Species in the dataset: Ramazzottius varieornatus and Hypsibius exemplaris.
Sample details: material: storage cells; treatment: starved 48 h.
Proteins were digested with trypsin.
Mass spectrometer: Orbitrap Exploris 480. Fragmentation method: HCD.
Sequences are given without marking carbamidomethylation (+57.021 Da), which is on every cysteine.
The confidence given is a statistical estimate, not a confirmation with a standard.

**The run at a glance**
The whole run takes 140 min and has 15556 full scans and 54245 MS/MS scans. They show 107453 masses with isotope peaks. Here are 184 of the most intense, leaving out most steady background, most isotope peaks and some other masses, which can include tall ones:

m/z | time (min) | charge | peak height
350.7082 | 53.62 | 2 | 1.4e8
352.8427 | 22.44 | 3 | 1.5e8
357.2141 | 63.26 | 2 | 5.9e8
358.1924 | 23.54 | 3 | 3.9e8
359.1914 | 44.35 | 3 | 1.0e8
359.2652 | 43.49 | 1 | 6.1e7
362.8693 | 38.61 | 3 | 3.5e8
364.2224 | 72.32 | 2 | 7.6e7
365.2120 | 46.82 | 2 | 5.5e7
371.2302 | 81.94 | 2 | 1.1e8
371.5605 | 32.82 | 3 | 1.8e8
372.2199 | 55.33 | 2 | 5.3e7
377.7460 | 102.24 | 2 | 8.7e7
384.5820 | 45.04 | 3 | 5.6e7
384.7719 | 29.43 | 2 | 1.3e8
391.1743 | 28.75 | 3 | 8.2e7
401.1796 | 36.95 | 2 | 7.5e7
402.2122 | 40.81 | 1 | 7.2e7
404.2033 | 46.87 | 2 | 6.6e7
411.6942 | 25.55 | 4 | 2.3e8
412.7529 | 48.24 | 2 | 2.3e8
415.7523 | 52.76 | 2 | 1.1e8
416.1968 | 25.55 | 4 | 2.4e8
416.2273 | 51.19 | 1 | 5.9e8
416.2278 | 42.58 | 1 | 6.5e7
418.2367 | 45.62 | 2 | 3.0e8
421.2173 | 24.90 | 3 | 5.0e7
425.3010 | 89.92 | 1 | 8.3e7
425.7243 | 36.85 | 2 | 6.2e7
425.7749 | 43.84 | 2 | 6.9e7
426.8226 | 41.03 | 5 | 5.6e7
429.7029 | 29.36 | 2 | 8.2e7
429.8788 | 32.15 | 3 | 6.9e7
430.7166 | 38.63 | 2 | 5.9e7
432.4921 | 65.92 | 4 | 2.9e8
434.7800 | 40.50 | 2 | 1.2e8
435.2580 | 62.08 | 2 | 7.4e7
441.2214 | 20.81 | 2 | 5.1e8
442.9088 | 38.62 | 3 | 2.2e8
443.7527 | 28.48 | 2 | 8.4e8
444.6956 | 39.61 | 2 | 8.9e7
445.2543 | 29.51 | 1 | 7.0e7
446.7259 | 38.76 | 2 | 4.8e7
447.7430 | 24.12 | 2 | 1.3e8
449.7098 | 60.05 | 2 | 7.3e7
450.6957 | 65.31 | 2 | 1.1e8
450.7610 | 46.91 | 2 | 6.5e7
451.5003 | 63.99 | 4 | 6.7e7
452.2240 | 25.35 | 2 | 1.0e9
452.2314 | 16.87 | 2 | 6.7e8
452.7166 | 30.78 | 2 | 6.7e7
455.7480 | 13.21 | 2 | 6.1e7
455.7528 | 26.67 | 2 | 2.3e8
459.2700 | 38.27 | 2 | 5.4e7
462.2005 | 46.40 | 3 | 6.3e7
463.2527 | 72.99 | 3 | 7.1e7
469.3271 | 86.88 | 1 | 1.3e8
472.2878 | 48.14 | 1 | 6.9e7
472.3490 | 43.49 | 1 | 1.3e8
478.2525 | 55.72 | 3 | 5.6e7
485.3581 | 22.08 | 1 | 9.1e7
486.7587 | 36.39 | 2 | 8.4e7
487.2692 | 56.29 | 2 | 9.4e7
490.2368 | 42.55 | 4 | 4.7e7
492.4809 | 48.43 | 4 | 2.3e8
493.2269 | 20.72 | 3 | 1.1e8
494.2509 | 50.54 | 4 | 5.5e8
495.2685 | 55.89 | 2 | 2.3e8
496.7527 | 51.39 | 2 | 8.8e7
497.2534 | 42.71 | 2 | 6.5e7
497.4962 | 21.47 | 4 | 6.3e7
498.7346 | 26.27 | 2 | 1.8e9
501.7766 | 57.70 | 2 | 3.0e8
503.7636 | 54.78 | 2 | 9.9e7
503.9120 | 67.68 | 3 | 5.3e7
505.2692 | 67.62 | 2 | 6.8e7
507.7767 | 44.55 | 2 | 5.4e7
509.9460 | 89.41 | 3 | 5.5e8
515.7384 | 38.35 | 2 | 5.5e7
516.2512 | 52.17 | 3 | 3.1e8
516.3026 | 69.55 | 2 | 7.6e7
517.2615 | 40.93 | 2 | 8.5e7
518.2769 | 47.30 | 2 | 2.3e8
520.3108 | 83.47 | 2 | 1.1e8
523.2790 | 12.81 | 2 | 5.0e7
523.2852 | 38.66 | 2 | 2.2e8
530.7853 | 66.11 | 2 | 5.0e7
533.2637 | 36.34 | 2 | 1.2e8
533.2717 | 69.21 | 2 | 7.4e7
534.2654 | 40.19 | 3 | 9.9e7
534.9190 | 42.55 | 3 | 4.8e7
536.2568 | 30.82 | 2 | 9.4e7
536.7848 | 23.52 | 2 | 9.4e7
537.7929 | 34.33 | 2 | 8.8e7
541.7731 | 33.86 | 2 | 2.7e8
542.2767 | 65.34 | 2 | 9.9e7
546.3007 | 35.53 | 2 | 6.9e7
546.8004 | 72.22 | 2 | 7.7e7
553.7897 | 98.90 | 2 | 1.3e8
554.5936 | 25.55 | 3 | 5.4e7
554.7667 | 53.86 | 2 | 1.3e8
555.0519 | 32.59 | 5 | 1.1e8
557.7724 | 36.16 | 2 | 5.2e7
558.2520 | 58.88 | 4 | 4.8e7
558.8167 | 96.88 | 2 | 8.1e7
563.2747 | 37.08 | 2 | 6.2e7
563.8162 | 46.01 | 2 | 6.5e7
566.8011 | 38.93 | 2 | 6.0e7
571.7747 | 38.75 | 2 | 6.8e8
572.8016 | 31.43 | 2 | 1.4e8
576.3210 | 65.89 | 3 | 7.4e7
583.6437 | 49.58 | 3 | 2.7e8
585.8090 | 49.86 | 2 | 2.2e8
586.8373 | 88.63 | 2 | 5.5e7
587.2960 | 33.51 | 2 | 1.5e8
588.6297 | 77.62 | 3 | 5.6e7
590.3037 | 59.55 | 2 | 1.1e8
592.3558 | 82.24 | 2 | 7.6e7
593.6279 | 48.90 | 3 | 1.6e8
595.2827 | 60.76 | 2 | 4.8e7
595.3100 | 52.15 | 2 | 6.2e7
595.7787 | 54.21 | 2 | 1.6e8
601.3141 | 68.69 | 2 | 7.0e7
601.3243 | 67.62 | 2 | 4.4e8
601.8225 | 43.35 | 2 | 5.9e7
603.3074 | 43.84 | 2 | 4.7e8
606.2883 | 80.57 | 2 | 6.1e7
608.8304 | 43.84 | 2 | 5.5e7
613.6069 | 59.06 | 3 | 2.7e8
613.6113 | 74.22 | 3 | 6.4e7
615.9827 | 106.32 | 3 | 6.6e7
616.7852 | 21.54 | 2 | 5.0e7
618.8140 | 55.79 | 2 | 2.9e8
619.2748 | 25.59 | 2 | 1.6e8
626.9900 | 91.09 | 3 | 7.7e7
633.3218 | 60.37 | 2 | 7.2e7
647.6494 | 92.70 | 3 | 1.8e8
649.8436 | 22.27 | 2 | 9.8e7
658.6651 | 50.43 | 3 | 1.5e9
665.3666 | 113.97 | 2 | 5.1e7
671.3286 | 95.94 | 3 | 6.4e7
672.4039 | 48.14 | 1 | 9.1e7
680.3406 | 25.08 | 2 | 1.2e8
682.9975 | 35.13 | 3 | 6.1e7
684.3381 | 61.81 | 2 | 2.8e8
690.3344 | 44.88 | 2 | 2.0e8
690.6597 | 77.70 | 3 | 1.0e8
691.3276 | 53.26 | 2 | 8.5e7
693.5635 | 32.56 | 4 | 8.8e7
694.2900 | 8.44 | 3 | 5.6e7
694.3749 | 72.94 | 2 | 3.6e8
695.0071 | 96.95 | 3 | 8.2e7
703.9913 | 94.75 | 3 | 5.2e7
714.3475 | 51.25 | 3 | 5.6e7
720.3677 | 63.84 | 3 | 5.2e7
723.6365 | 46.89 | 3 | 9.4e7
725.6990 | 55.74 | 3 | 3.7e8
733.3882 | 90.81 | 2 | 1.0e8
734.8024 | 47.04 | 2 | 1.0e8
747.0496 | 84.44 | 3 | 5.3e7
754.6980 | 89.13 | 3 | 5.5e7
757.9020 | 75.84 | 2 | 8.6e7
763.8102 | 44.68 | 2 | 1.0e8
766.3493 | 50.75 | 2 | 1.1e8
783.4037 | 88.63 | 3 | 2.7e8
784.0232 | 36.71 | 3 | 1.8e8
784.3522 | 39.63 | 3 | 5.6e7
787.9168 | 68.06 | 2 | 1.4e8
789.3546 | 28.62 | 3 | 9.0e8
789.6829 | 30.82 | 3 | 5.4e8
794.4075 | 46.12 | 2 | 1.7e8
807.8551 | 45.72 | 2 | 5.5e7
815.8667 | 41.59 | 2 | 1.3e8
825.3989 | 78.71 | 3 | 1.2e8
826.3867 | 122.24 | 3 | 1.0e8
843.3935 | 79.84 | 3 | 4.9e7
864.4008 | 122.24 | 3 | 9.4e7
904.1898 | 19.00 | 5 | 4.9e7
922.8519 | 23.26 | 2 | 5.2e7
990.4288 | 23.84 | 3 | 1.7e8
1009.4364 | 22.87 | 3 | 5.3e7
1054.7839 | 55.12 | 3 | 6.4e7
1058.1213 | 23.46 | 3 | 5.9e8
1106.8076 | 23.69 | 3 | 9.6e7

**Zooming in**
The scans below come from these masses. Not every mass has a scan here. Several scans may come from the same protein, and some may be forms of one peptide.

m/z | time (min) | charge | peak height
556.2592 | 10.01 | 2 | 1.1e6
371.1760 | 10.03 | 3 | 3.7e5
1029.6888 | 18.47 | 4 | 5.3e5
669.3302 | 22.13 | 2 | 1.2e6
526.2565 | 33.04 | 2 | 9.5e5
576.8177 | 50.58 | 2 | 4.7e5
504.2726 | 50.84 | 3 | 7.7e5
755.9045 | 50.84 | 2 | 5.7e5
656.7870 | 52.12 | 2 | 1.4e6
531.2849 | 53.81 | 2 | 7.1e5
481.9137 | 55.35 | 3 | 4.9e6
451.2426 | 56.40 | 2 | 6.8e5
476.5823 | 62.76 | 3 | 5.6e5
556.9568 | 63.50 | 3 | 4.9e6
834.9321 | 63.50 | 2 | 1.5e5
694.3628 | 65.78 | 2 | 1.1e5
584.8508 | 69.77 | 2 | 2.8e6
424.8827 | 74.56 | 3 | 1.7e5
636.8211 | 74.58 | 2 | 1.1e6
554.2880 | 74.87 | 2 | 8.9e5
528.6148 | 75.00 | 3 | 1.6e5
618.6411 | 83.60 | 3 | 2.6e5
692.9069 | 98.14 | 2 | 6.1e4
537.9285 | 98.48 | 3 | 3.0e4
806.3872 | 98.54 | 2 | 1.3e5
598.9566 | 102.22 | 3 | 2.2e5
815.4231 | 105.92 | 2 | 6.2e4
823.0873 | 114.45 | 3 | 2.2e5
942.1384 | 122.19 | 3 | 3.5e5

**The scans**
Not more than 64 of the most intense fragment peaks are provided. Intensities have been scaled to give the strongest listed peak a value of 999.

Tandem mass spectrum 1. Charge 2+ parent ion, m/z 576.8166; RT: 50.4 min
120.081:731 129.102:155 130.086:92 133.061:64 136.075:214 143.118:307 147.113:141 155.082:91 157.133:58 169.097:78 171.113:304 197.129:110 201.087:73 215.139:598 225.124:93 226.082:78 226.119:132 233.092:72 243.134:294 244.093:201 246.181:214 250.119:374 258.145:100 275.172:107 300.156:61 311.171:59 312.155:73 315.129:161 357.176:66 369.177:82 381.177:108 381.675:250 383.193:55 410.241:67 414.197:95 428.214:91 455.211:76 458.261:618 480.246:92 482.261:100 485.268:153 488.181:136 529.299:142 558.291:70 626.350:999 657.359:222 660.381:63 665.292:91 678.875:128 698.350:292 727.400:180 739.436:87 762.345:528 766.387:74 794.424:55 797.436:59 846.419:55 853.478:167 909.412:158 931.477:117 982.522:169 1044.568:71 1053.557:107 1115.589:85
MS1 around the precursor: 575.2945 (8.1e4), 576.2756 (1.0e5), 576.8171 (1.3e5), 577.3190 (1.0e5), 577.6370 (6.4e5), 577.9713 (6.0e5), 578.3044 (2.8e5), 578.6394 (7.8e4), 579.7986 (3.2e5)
Marked peaks:
147.113 → y1+
246.181 → y2+
458.261 → y4+
529.299 → y5+
626.350 → y6+
739.436 → y7+
853.478 → y8+
982.522 → y9+
1053.557 → y10+
171.113 → b2+
300.156 → b3+
414.197 → b4+
129.102 → y1-H2O+
130.086 → y1-NH3+
143.118 → a2+
312.155 → internal-PDV
315.129 → internal-AEN
357.176 → internal-ENL
381.177 → internal-PAPD
383.193 → internal-APDV
428.214 → internal-AENL
480.246 → internal-PAPDV
Leading candidate: VAENLPAPDVK, 0.99

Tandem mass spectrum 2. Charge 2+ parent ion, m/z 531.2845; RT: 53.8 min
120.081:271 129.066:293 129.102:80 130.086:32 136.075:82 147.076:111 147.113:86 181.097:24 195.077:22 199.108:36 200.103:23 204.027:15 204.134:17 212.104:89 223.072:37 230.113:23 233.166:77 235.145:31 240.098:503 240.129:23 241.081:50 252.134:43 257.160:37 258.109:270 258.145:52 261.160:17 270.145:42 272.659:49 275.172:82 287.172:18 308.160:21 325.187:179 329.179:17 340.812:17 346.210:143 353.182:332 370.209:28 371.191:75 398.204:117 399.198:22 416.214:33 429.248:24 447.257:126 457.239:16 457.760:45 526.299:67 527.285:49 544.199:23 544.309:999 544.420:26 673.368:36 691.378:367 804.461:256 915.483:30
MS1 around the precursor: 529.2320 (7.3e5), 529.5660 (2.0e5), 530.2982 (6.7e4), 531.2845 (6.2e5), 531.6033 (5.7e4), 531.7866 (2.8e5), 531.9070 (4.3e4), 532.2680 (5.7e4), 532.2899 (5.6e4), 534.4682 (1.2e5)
Marked peaks:
147.113 → y1+
275.172 → y2+
346.210 → y3+
447.257 → y4+
544.309 → y5+
272.659 → y5++
691.378 → y6+
804.461 → y7+
258.109 → b2+
371.191 → b3+
129.102 → y1-H2O+
130.086 → y1-NH3+
257.160 → y2-H2O+
258.145 → y2-NH3+
329.179 → y3-NH3+
429.248 → y4-H2O+
526.299 → y5-H2O+
527.285 → y5-NH3+
673.368 → y6-H2O+
457.760 → y8-H2O++
240.098 → b2-H2O+
241.081 → b2-NH3+
353.182 → b3-H2O+
230.113 → a2+
181.097 → internal-PT-H2O
199.108 → internal-PT
200.103 → internal-AQ
233.166 → internal-LF-CO
252.134 → internal-PTA-H2O
261.160 → internal-LF
270.145 → internal-PTA
398.204 → internal-PTAQ
120.081 → Imm-F
Leading candidate: EQLFPTAQK, 0.99

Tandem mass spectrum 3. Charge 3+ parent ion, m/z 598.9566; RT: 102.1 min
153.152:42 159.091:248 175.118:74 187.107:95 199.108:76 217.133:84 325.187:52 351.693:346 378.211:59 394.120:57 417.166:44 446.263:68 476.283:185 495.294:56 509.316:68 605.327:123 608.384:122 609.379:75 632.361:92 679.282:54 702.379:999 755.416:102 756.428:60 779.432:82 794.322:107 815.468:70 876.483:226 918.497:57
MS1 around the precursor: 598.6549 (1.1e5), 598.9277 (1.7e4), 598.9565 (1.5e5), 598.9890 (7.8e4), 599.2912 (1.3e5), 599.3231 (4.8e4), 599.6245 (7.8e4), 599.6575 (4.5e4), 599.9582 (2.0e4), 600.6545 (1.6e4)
Marked peaks:
175.118 → y1+
476.283 → y4+
605.327 → y5+
702.379 → y6+
351.693 → y6++
815.468 → y7+
187.107 → b2+
679.282 → b6+
794.322 → b7+
159.091 → Imm-W
Leading candidate: VSDVDYDWLPESTLR, 0.99
Probably co-isolated: IPQVAVM(ox)YPFSVGELK/3 at m/z 598.65, with y4+ 446.263, y6+ 632.361, b7+ 755.416, y7+ 779.432, y8+ 876.483

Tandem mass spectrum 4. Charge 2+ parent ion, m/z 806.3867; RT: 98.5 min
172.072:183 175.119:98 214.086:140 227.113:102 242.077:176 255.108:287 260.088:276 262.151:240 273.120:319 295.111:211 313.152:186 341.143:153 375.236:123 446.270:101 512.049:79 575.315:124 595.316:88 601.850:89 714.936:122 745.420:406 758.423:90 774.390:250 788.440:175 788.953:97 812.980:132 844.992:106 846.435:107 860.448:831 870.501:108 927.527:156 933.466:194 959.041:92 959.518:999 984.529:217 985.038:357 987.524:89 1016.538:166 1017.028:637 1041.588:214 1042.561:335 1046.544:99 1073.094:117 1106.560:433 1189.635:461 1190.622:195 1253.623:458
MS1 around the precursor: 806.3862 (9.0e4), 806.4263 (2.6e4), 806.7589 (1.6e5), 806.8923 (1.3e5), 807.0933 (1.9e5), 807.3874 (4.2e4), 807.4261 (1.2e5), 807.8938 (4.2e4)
Marked peaks:
175.119 → y1+
375.236 → y3+
446.270 → y4+
575.315 → y5+
745.420 → y7+
860.448 → y8+
959.518 → y9+
1106.560 → y10+
1253.623 → y11+
260.088 → b3+
1042.561 → y10-CH4SO+
242.077 → b3-H2O+
341.143 → b4-H2O+
774.390 → prec-CH4SO++
Leading candidate: GDSVFM(ox)VDGLEASLR, 0.99

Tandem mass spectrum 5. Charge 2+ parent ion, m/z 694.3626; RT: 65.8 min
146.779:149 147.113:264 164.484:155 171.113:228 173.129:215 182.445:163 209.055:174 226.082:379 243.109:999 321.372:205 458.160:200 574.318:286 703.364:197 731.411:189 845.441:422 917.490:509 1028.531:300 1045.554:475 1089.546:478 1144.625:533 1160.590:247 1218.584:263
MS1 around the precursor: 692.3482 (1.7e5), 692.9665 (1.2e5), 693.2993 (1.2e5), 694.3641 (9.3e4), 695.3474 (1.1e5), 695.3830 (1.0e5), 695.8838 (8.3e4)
Marked peaks:
147.113 → y1+
574.318 → y5+
703.364 → y6+
917.490 → y8+
1045.554 → y9+
1144.625 → y10+
243.109 → b2+
1028.531 → y9-NH3+
226.082 → b2-NH3+
Leading candidate: NQVQTLEGQLEK selected as M+1, 0.90

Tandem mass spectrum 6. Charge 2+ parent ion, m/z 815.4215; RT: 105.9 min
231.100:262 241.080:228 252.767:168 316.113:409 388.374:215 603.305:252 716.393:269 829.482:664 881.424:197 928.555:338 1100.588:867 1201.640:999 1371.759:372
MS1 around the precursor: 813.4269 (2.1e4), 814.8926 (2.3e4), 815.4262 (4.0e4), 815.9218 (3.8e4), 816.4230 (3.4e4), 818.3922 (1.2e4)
Marked peaks:
603.305 → y5+
716.393 → y6+
829.482 → y7+
928.555 → y8+
1100.588 → y10+
1201.640 → y11+
1371.759 → y13+
316.113 → b3+
241.080 → b2-H2O+
231.100 → a2+
Leading candidate: EEGLTGDVLLDEALR, 0.99

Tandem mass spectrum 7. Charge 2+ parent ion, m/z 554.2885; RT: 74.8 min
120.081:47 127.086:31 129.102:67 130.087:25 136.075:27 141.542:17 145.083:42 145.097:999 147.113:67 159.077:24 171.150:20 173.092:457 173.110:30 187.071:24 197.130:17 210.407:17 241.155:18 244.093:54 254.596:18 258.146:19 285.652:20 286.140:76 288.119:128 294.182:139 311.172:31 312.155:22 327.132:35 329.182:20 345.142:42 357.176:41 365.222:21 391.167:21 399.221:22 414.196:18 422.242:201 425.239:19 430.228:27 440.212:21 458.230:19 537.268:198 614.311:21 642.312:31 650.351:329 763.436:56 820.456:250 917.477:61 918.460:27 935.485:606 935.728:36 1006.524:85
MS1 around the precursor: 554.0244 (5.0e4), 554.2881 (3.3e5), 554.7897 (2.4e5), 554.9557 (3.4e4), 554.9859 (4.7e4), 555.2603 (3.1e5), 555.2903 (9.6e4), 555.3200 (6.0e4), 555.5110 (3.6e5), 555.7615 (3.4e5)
Marked peaks:
147.113 → y1+
294.182 → y2+
365.222 → y3+
422.242 → y4+
537.268 → y5+
650.351 → y6+
763.436 → y7+
820.456 → y8+
935.485 → y9+
1006.524 → y10+
173.092 → b2+
288.119 → b3+
345.142 → b4+
458.230 → b5+
129.102 → y1-H2O+
130.087 → y1-NH3+
917.477 → y9-H2O+
918.460 → y9-NH3+
327.132 → b4-H2O+
440.212 → b5-H2O+
145.097 → a2+
430.228 → a5+
159.077 → internal-AD-CO
187.071 → internal-AD
244.093 → internal-ADG
286.140 → internal-DGL
357.176 → internal-ADGL
399.221 → internal-DGLI
120.081 → Imm-F
Leading candidate: TADGLIDGAFK, 0.99

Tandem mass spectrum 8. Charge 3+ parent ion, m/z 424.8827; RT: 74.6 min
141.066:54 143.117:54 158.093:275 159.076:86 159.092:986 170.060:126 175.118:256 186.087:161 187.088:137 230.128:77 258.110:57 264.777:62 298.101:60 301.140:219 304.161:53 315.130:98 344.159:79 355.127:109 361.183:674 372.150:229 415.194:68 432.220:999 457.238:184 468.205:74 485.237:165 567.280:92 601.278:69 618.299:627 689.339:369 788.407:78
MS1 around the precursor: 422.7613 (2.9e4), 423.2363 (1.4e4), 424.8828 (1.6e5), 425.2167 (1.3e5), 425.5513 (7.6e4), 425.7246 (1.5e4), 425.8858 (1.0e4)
Marked peaks:
175.118 → y1+
304.161 → y2+
361.183 → y3+
432.220 → y4+
618.299 → y5+
689.339 → y6+
788.407 → y7+
186.087 → b2+
315.130 → b3+
372.150 → b4+
485.237 → b5+
344.159 → y3-NH3+
415.194 → y4-NH3+
601.278 → y5-NH3+
301.140 → y5-NH3++
298.101 → b3-NH3+
355.127 → b4-NH3+
468.205 → b5-NH3+
567.280 → b6-NH3+
158.093 → a2+
457.238 → a5+
258.110 → internal-AEG
159.092 → Imm-W
Leading candidate: NAEGIVAWAGER, 0.99

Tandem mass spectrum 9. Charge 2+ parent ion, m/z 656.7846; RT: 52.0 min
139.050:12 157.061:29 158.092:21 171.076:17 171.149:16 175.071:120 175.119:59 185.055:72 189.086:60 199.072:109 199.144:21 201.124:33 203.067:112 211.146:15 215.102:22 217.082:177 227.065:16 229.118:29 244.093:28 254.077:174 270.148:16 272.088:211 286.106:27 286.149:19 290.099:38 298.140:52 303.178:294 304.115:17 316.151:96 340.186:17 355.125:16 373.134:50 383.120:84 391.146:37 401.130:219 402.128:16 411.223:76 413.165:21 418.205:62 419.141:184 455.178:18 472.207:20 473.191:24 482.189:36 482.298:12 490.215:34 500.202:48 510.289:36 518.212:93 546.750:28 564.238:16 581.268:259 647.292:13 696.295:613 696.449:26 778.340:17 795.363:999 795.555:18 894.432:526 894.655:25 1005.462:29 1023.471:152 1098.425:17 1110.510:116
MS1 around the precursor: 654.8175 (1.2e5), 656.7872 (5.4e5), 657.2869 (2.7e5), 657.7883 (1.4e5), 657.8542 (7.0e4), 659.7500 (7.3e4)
Marked peaks:
175.119 → y1+
303.178 → y3+
418.205 → y4+
581.268 → y5+
696.295 → y6+
795.363 → y7+
894.432 → y8+
1023.471 → y9+
1110.510 → y10+
203.067 → b2+
290.099 → b3+
419.141 → b4+
518.212 → b5+
158.092 → y1-NH3+
286.149 → y3-NH3+
564.238 → y5-NH3+
778.340 → y7-NH3+
1005.462 → y9-H2O+
546.750 → y10-H2O++
185.055 → b2-H2O+
272.088 → b3-H2O+
401.130 → b4-H2O+
500.202 → b5-H2O+
175.071 → a2+
391.146 → a4+
490.215 → a5+
171.149 → internal-VV-CO
189.086 → internal-SE-CO
199.072 → internal-SE-H2O
199.144 → internal-VV
201.124 → internal-EV-CO
215.102 → internal-VD
217.082 → internal-SE
229.118 → internal-EV
244.093 → internal-DGA
286.106 → internal-SSE-H2O
298.140 → internal-SEV-H2O
304.115 → internal-SSE
316.151 → internal-SEV
Leading candidate: DSSEVVDYDGAR, 0.99

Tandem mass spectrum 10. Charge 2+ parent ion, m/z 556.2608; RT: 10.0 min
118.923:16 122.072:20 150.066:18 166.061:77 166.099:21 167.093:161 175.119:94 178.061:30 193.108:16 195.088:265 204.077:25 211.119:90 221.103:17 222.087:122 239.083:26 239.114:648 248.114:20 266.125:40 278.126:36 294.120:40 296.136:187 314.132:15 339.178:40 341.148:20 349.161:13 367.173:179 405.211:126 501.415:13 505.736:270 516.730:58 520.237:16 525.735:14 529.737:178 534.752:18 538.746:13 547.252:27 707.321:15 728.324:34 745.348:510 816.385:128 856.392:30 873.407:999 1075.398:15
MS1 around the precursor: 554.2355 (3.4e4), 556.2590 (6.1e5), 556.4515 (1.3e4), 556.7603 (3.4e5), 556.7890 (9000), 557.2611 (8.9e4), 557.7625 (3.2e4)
Marked peaks:
175.119 → y1+
405.211 → y3+
520.237 → y4+
745.348 → y6+
816.385 → y7+
873.407 → y8+
505.736 → y9++
239.114 → b2+
296.136 → b3+
367.173 → b4+
728.324 → y6-NH3+
221.103 → b2-H2O+
278.126 → b3-H2O+
349.161 → b4-H2O+
211.119 → a2+
339.178 → a4+
547.252 → prec-H2O++
167.093 → internal-HG-CO
195.088 → internal-HG
266.125 → internal-HGA
341.148 → internal-PQD
Leading candidate: THGAPQDTER, 0.99

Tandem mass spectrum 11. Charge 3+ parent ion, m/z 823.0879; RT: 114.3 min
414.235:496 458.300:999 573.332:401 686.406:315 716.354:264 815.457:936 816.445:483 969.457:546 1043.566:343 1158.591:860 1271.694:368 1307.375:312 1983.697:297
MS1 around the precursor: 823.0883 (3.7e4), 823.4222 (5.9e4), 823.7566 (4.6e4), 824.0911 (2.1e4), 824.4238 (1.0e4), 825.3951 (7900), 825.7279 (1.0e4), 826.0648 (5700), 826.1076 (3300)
Marked peaks:
458.300 → y4+
573.332 → y5+
686.406 → y6+
815.457 → y7+
1043.566 → y9+
1158.591 → y10+
1271.694 → y11+
414.235 → b4+
969.457 → b9+
Leading candidate: DGKLPVEDDLNLDDIELDPLTK, 0.90

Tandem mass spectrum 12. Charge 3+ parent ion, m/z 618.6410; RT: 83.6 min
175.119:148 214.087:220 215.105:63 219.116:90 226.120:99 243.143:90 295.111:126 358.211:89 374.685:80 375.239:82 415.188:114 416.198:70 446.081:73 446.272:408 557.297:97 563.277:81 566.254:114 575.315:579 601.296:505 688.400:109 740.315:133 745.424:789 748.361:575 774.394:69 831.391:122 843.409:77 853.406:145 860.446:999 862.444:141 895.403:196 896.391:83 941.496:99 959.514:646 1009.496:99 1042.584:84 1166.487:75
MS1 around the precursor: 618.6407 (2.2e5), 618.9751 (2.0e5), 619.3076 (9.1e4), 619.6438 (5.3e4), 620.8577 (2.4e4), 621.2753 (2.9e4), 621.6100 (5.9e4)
Against scan 4, the neutral mass is about 242.14 Da heavier. Shared peaks include scan 4's y1+, y3+, y4+, y5+, y7+, y8+ and y9+.
Marked peaks:
175.119 → y1+
375.239 → y3+
446.272 → y4+
575.315 → y5+
688.400 → y6+
745.424 → y7+
860.446 → y8+
959.514 → y9+
243.143 → b2+
415.188 → b4+
601.296 → b6+
748.361 → b7+
374.685 → b7++
895.403 → b8+
358.211 → y3-NH3+
557.297 → y5-H2O+
843.409 → y8-NH3+
941.496 → y9-H2O+
226.120 → b2-NH3+
831.391 → b16-H2O++
215.105 → internal-VD
295.111 → internal-FM(ox)
Leading candidate: NKGDSVFM(ox)VDGLEASLR, 0.99

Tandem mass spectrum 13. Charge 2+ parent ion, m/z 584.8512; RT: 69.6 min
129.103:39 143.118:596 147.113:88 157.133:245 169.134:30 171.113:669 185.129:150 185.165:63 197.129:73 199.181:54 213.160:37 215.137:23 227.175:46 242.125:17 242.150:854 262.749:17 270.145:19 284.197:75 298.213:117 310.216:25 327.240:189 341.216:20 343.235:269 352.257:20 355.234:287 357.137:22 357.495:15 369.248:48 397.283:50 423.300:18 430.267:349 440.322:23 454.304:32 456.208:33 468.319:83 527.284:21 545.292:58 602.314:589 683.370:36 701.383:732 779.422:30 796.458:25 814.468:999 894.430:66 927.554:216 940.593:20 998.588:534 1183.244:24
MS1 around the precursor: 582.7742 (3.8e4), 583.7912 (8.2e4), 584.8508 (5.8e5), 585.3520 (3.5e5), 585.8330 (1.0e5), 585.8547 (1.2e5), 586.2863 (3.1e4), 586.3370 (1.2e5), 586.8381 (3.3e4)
Marked peaks:
147.113 → y1+
343.235 → y3+
430.267 → y4+
545.292 → y5+
602.314 → y6+
701.383 → y7+
814.468 → y8+
927.554 → y9+
998.588 → y10+
171.113 → b2+
242.150 → b3+
355.234 → b4+
468.319 → b5+
129.103 → y1-H2O+
527.284 → y5-H2O+
683.370 → y7-H2O+
796.458 → y8-H2O+
143.118 → a2+
327.240 → a4+
440.322 → a5+
157.133 → internal-AI-CO
169.134 → internal-PV-CO
185.129 → internal-AI
185.165 → internal-LV-CO
197.129 → internal-PV
199.181 → internal-IL-CO
213.160 → internal-LV
227.175 → internal-IL
284.197 → internal-VAI
298.213 → internal-AIL
397.283 → internal-VAIL
Leading candidate: AVAILVGDSPVK, 0.99

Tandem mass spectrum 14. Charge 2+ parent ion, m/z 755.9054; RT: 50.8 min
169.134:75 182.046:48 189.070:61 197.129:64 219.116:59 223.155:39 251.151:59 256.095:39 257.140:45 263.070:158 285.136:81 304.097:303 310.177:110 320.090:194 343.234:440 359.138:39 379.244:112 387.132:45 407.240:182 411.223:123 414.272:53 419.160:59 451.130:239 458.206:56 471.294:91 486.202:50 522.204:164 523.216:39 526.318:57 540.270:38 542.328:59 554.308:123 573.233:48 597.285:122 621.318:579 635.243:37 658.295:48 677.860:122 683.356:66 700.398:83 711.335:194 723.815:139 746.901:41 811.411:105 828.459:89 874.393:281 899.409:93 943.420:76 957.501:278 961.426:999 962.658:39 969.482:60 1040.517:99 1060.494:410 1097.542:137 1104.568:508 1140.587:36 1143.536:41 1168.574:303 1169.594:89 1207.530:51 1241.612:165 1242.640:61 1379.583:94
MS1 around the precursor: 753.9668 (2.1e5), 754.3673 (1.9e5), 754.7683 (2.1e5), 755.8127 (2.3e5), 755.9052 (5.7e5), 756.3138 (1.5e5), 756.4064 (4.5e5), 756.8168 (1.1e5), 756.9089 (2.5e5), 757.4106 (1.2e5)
Marked peaks:
343.234 → y3+
414.272 → y4+
471.294 → y5+
542.328 → y6+
700.398 → y8+
828.459 → y9+
957.501 → y10+
1104.568 → y11+
621.318 → y12++
677.860 → y13++
407.240 → b4+
554.308 → b5+
683.356 → b6+
811.411 → b7+
969.482 → b9+
1040.517 → b10+
1097.542 → b11+
1168.574 → b12+
540.270 → b11-H2O++
379.244 → a4+
526.318 → a5+
1140.587 → a12+
746.901 → prec-H2O++
169.134 → internal-PV-CO
197.129 → internal-PV
223.155 → internal-IH-CO
251.151 → internal-IH
257.140 → internal-HF-CO
285.136 → internal-HF
Leading candidate: GVIHFEQSAAGAPVK, 0.99
Probably co-isolated: MGDM(ox)VSYNGETYK/2 at m/z 755.81, with b2+ 189.070, b3+ 304.097, y2+ 310.177, y3+ 411.223, b4+ 451.130, y5+ 597.285, y6+ 711.335, y7+ 874.393, y8+ 961.426, y9+ 1060.494, y10+ 1207.530, y12+ 1379.583

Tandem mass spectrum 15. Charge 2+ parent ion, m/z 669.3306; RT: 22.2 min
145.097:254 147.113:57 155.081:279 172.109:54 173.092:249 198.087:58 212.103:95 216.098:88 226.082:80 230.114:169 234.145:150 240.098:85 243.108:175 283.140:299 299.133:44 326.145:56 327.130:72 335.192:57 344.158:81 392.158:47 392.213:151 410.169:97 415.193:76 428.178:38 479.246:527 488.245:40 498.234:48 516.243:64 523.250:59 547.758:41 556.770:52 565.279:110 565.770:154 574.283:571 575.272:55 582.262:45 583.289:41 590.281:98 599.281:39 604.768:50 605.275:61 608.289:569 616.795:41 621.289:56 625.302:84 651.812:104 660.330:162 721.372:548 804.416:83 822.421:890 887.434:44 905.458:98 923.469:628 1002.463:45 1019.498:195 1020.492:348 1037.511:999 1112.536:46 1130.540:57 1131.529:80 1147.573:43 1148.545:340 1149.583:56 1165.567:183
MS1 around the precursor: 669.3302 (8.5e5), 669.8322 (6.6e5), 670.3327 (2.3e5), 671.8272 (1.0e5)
Marked peaks:
147.113 → y1+
234.145 → y2+
335.192 → y3+
392.213 → y4+
479.246 → y5+
608.289 → y6+
721.372 → y7+
822.421 → y8+
923.469 → y9+
1037.511 → y10+
1165.567 → y11+
583.289 → y11++
173.092 → b2+
415.193 → b4+
516.243 → b5+
590.281 → y6-H2O+
804.416 → y8-H2O+
905.458 → y9-H2O+
1019.498 → y10-H2O+
1020.492 → y10-NH3+
1148.545 → y11-NH3+
574.283 → y11-H2O++
625.302 → y12-NH3++
155.081 → b2-H2O+
283.140 → b3-H2O+
498.234 → b5-H2O+
599.281 → b6-H2O+
145.097 → a2+
488.245 → a5+
660.330 → prec-H2O++
198.087 → internal-NT-H2O
212.103 → internal-TQ-H2O
216.098 → internal-NT
230.114 → internal-TQ
243.108 → internal-QN
326.145 → internal-TQN-H2O
344.158 → internal-TQN
Leading candidate: ATQNTTLESGTSK, 0.99

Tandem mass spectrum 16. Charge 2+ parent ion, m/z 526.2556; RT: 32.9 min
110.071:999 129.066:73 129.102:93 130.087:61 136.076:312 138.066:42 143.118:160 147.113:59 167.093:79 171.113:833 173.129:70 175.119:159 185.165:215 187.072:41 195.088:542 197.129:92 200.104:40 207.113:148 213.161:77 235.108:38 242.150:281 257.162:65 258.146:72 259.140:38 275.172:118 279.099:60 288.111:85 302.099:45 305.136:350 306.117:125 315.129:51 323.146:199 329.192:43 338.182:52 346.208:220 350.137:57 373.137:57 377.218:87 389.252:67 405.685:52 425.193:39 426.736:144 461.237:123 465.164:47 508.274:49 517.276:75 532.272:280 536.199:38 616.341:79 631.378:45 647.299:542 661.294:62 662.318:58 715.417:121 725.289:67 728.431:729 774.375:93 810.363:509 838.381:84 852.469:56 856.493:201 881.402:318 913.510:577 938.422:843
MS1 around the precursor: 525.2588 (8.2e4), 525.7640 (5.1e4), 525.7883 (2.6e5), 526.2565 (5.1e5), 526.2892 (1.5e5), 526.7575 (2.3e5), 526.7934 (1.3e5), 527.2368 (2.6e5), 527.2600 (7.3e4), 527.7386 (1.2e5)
Marked peaks:
147.113 → y1+
275.172 → y2+
346.208 → y3+
461.237 → y4+
532.272 → y5+
647.299 → y6+
810.363 → y7+
405.685 → y7++
881.402 → y8+
938.422 → y9+
171.113 → b2+
242.150 → b3+
129.102 → y1-H2O+
130.087 → y1-NH3+
257.162 → y2-H2O+
258.146 → y2-NH3+
143.118 → a2+
129.066 → internal-GA
187.072 → internal-DA
200.104 → internal-AQ
207.113 → internal-AY-CO
235.108 → internal-AY
279.099 → internal-YD
302.099 → internal-DAD
315.129 → internal-DAQ
350.137 → internal-AYD
373.137 → internal-DADA
465.164 → internal-YDAD
136.076 → Imm-Y
Leading candidate: LGAYDADAQK, 0.99
Probably co-isolated: HGQPLELTR/2 at m/z 525.79, with y1+ 175.119, b2+ 195.088, b3+ 323.146, y3+ 389.252, y5+ 631.378, y6+ 728.431, y7+ 856.493, y8+ 913.510

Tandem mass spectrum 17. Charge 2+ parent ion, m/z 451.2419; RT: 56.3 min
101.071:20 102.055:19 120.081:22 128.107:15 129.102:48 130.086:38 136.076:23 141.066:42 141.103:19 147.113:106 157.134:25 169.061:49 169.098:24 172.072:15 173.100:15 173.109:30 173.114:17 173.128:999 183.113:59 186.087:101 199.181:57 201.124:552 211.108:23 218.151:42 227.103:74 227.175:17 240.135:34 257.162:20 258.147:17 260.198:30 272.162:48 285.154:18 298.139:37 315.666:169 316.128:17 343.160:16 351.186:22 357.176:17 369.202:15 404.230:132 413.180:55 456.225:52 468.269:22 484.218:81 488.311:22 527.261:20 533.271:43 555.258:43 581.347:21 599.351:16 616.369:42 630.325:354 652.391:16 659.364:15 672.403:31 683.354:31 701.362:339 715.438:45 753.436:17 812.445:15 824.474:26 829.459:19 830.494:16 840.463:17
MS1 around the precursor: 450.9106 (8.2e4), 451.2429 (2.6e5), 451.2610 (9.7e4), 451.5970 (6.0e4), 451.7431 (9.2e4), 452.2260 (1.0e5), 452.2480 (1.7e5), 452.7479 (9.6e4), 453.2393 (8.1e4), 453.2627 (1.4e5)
Marked peaks:
147.113 → y1+
218.151 → y2+
404.230 → y3+
533.271 → y4+
630.325 → y5+
315.666 → y5++
701.362 → y6+
351.186 → y6++
201.124 → b2+
272.162 → b3+
129.102 → y1-H2O+
130.086 → y1-NH3+
683.354 → y6-H2O+
183.113 → b2-H2O+
173.128 → a2+
141.103 → internal-AP-CO
169.098 → internal-AP
227.103 → internal-PE
298.139 → internal-APE
316.128 → internal-EW
413.180 → internal-PEW
484.218 → internal-APEW
102.055 → Imm-E
Leading candidate: SLAPEWAK, 0.95

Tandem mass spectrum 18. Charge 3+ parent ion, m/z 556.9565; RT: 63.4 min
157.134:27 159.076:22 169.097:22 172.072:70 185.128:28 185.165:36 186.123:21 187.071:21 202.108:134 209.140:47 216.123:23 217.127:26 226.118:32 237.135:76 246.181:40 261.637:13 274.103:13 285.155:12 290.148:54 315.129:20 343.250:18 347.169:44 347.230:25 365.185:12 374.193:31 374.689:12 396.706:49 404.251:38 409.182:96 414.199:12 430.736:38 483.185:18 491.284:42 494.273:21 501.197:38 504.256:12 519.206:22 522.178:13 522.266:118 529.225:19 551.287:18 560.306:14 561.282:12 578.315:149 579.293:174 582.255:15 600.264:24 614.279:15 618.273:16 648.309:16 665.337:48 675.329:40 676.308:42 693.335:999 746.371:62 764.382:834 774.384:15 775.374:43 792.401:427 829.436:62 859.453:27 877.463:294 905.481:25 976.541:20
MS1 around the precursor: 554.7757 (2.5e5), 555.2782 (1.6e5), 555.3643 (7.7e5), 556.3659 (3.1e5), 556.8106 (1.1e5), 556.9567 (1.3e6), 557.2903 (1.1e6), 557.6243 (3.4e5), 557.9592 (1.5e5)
Marked peaks:
246.181 → y2+
347.230 → y3+
404.251 → y4+
491.284 → y5+
578.315 → y6+
764.382 → y8+
877.463 → y9+
976.541 → y10+
237.135 → b2+
409.182 → b4+
522.266 → b5+
261.637 → b5++
579.293 → b6+
290.148 → b6++
693.335 → b7+
347.169 → b7++
792.401 → b8+
396.706 → b8++
905.481 → b9+
560.306 → y6-H2O+
746.371 → y8-H2O+
859.453 → y9-H2O+
504.256 → b5-H2O+
561.282 → b6-H2O+
675.329 → b7-H2O+
676.308 → b7-NH3+
774.384 → b8-H2O+
775.374 → b8-NH3+
209.140 → a2+
494.273 → a5+
665.337 → a7+
551.287 → prec-NH3+++
157.134 → internal-IA-CO
159.076 → internal-GT
172.072 → internal-GN
185.128 → internal-IA
187.071 → internal-AD
274.103 → internal-ADS
285.155 → internal-LGN
Leading candidate: HVGDLGNVIADSSGTVK, 0.98

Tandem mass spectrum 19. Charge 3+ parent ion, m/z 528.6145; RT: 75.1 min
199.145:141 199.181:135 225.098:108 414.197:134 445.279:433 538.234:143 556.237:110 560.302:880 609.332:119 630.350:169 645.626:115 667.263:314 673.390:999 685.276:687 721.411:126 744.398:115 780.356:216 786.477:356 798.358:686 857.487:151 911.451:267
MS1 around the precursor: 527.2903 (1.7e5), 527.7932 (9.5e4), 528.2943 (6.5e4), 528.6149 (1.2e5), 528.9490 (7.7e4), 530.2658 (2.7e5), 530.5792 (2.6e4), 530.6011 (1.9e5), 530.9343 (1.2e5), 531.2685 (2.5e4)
Marked peaks:
445.279 → y5+
560.302 → y6+
673.390 → y7+
786.477 → y8+
225.098 → b2+
556.237 → b5+
685.276 → b6+
798.358 → b7+
911.451 → b8+
538.234 → b5-H2O+
667.263 → b6-H2O+
780.356 → b7-H2O+
Leading candidate: SHTETELLLDAGGLK, 0.99

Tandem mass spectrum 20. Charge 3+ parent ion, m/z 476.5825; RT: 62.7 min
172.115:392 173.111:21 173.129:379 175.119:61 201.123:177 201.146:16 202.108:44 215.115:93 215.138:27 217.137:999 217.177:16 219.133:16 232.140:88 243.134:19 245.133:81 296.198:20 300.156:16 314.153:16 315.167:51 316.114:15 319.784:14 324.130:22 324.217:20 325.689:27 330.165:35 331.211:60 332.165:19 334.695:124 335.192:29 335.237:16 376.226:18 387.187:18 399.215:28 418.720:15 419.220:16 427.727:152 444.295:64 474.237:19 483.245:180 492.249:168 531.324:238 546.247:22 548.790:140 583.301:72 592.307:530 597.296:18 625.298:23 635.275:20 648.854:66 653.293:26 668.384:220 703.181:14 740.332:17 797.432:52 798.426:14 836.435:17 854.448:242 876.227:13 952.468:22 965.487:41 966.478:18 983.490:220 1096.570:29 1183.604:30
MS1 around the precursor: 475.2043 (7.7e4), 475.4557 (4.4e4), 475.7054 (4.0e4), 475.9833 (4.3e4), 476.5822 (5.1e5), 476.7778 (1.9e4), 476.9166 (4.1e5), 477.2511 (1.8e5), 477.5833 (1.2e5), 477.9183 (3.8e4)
Marked peaks:
175.119 → y1+
232.140 → y2+
331.211 → y3+
444.295 → y4+
531.324 → y5+
668.384 → y6+
334.695 → y6++
797.432 → y7+
399.215 → y7++
854.448 → y8+
427.727 → y8++
983.490 → y9+
492.249 → y9++
1096.570 → y10+
548.790 → y10++
1183.604 → y11+
592.307 → y11++
648.854 → y12++
245.133 → b2+
332.165 → b3+
215.115 → y2-NH3+
325.689 → y6-H2O++
836.435 → y8-H2O+
418.720 → y8-H2O++
965.487 → y9-H2O+
483.245 → y9-H2O++
583.301 → y11-H2O++
314.153 → b3-H2O+
217.137 → a2+
173.129 → internal-IS-CO
201.123 → internal-IS
215.138 → internal-LE-CO
243.134 → internal-LE
300.156 → internal-LEG
316.114 → internal-EGE
324.130 → internal-GEH
330.165 → internal-SLE
387.187 → internal-SLEG
419.220 → y8-H2O++ isotope
Leading candidate: MISLEGEHSIVGR, 0.99

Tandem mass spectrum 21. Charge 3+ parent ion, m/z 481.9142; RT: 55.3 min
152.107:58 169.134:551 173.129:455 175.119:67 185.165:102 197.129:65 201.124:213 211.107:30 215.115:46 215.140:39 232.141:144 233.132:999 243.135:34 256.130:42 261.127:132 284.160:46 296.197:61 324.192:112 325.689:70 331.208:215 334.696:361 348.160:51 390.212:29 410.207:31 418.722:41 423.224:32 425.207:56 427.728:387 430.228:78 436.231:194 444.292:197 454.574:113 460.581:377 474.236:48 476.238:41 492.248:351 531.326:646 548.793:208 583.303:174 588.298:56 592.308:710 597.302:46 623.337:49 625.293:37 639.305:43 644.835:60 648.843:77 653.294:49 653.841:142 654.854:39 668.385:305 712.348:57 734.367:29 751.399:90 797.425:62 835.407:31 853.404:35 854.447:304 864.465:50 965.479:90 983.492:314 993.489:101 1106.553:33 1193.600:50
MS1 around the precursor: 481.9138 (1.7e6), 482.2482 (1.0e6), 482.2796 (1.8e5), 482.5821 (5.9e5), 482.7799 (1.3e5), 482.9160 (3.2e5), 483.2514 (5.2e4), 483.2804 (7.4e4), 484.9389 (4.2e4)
Relative to scan 20, the neutral mass is about 16.00 Da heavier. The peaks in common include that scan's y6++, y7+, y8+, y8++, y9+, y9++, y10++ and y11++. Moved by the same mass: that scan's b2+ to 261.127, b3+ to 348.160.
Marked peaks:
175.119 → y1+
232.141 → y2+
331.208 → y3+
444.292 → y4+
531.326 → y5+
668.385 → y6+
334.696 → y6++
797.425 → y7+
854.447 → y8+
427.728 → y8++
983.492 → y9+
492.248 → y9++
548.793 → y10++
592.308 → y11++
261.127 → b2+
348.160 → b3+
215.115 → y2-NH3+
325.689 → y6-H2O++
390.212 → y7-H2O++
418.722 → y8-H2O++
965.479 → y9-H2O+
583.303 → y11-H2O++
197.129 → b2-CH4SO+
284.160 → b3-CH4SO+
712.348 → b7-CH4SO+
233.132 → a2+
460.581 → prec-CH4SO+++
476.238 → prec-NH3+++
173.129 → internal-IS-CO
201.124 → internal-IS
215.140 → internal-LE-CO
243.135 → internal-LE
Leading candidate: M(ox)ISLEGEHSIVGR, 0.99

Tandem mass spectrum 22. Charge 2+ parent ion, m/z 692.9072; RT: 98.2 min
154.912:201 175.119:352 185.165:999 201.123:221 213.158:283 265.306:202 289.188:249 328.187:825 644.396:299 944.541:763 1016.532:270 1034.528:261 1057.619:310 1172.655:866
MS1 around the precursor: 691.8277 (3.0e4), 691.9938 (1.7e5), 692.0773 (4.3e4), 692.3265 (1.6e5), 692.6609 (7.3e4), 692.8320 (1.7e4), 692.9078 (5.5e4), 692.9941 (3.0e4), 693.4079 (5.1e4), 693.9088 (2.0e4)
Marked peaks:
289.188 → y3+
644.396 → y6+
944.541 → y9+
1057.619 → y10+
1172.655 → y11+
213.158 → b2+
328.187 → b3+
201.123 → y2-NH3+
185.165 → a2+
Leading candidate: VLDISNVELLAAK, 0.90

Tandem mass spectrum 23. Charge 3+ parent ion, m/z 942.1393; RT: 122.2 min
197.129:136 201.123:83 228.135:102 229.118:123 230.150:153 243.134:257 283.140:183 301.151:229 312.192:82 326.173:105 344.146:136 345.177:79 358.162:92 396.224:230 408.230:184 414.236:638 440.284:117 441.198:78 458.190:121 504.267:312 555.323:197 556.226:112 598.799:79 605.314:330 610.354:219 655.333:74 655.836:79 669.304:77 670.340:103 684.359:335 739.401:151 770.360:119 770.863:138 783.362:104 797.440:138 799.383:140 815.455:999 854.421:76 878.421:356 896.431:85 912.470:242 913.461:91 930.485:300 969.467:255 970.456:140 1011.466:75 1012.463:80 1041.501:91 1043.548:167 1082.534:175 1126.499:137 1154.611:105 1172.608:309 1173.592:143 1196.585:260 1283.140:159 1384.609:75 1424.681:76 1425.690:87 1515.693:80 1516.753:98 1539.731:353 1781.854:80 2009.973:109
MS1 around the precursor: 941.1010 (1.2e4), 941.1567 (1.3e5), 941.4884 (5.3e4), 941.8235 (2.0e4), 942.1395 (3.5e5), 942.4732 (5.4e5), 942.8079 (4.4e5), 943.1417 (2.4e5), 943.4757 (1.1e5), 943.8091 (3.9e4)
Against scan 11, the neutral mass is about 357.15 Da heavier. The peaks in common include that scan's b4+ and b9+. Shifted by that mass: scan 11's y4+ to 815.455 (y7+ here), y5+ to 930.485 (y8+ here), y6+ to 1043.548 (y9+ here), y7+ to 1172.608 (y10+ here).
Marked peaks:
504.267 → y4+
605.314 → y5+
815.455 → y7+
408.230 → y7++
930.485 → y8+
1043.548 → y9+
1172.608 → y10+
301.151 → b3+
414.236 → b4+
610.354 → b6+
739.401 → b7+
854.421 → b8+
969.467 → b9+
1082.534 → b10+
1196.585 → b11+
598.799 → b11++
655.333 → b12++
1424.681 → b13+
1539.731 → b14+
770.360 → b14++
1781.854 → b16+
2009.973 → b18+
243.134 → y2-H2O+
358.162 → y3-H2O+
797.440 → y7-H2O+
912.470 → y8-H2O+
913.461 → y8-NH3+
1154.611 → y10-H2O+
283.140 → b3-H2O+
396.224 → b4-H2O+
197.129 → internal-PV
201.123 → internal-VE-CO
228.135 → internal-LN
229.118 → internal-VE
230.150 → internal-TK
312.192 → internal-PLT
326.173 → internal-PVE
344.146 → internal-VED
345.177 → internal-TKD
440.284 → internal-PLTK
441.198 → internal-PVED
458.190 → internal-DDLN
556.226 → internal-PVEDD
684.359 → internal-PLTKDE
655.836 → b12++ isotope
770.863 → b14++ isotope
1425.690 → b13+ isotope
Leading candidate: DGKLPVEDDLNLDDIELDPLTKDEL, 0.99

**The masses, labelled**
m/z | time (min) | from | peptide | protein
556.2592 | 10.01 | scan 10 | THGAPQDTER | Superoxide dismutase [Cu-Zn] (A0A1D1UKR0)
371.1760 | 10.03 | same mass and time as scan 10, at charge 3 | THGAPQDTER | Superoxide dismutase [Cu-Zn] (A0A1D1UKR0)
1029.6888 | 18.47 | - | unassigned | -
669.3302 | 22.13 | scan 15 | ATQNTTLESGTSK | Translocon-associated protein subunit alpha (A0A1D1W7Q4)
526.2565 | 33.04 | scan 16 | LGAYDADAQK | protein disulfide-isomerase (A0A1D1VBA8)
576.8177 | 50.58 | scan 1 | VAENLPAPDVK | protein disulfide-isomerase (A0A1D1VBA8)
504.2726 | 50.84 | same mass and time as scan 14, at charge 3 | GVIHFEQSAAGAPVK | Superoxide dismutase [Cu-Zn] (A0A1D1UKR0)
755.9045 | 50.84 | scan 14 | GVIHFEQSAAGAPVK | Superoxide dismutase [Cu-Zn] (A0A1D1UKR0)
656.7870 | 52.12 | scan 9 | DSSEVVDYDGAR | protein disulfide-isomerase (A0A1D1VBA8)
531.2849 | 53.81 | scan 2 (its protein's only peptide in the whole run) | EQLFPTAQK | Saposin A-type domain-containing protein (A0A1D1UY61) (rests on one peptide)
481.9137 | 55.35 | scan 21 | M(ox)ISLEGEHSIVGR | Superoxide dismutase [Cu-Zn] (A0A1D1UKR0)
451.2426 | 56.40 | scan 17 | SLAPEWAK | protein disulfide-isomerase (A0A1D1VBA8)
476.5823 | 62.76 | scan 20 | MISLEGEHSIVGR | Superoxide dismutase [Cu-Zn] (A0A1D1UKR0)
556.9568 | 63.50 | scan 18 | HVGDLGNVIADSSGTVK | Superoxide dismutase [Cu-Zn] (A0A1D1UKR0)
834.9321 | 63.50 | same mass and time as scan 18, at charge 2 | HVGDLGNVIADSSGTVK | Superoxide dismutase [Cu-Zn] (A0A1D1UKR0)
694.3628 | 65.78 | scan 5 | NQVQTLEGQLEK selected as M+1 | Uncharacterized protein (A0A1D1VQI6)
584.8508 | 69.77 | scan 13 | AVAILVGDSPVK | Superoxide dismutase [Cu-Zn] (A0A1D1UKR0)
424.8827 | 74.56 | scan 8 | NAEGIVAWAGER | protein disulfide-isomerase (A0A1D1VBA8)
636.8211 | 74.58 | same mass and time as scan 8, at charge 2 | NAEGIVAWAGER | protein disulfide-isomerase (A0A1D1VBA8)
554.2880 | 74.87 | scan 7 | TADGLIDGAFK | protein disulfide-isomerase (A0A1D1VBA8)
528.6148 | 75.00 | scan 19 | SHTETELLLDAGGLK | Uncharacterized protein (A0A1D1VQI6)
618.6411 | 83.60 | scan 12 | NKGDSVFM(ox)VDGLEASLR | Translocon-associated protein subunit alpha (A0A1D1W7Q4)
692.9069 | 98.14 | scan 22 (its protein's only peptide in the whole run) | VLDISNVELLAAK | Mitochondrial import inner membrane translocase subunit TIM44 (A0A1D1VEP2) (rests on one peptide)
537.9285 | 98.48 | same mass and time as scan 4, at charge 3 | GDSVFM(ox)VDGLEASLR | Translocon-associated protein subunit alpha (A0A1D1W7Q4)
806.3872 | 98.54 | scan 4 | GDSVFM(ox)VDGLEASLR | Translocon-associated protein subunit alpha (A0A1D1W7Q4)
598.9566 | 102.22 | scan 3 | VSDVDYDWLPESTLR | Translocon-associated protein subunit alpha (A0A1D1W7Q4)
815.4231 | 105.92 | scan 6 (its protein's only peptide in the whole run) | EEGLTGDVLLDEALR | Golgi phosphoprotein 3 (A0A1D1W9W2) (rests on one peptide)
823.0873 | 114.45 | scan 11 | DGKLPVEDDLNLDDIELDPLTK | protein disulfide-isomerase (A0A1D1VBA8)
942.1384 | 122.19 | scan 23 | DGKLPVEDDLNLDDIELDPLTKDEL | protein disulfide-isomerase (A0A1D1VBA8)

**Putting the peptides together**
- Scans 1, 7, 8, 9, 11, 16, 17 and 23: 8 peptides of protein disulfide-isomerase (RvY_09994-1, A0A1D1VBA8). These scans cover residues 125-135, 207-214, 225-234, 257-291 and 428-452 of its 452 residues.
- Scans 3, 4, 12 and 15: 4 peptides of Translocon-associated protein subunit alpha (RvY_18967-1, A0A1D1W7Q4). These scans cover residues 93-109 and 225-252 of its 278 residues.
- Scans 5 and 19: 2 peptides of Uncharacterized protein (RvY_13017, A0A1D1VQI6). These scans cover residues 306-317 and 556-570 of its 827 residues.
- Scans 10, 13, 14, 18, 20 and 21: 5 peptides of Superoxide dismutase [Cu-Zn] (RvY_00651-1, A0A1D1UKR0). These scans cover residues 4-30, 70-96 and 103-115 of its 154 residues.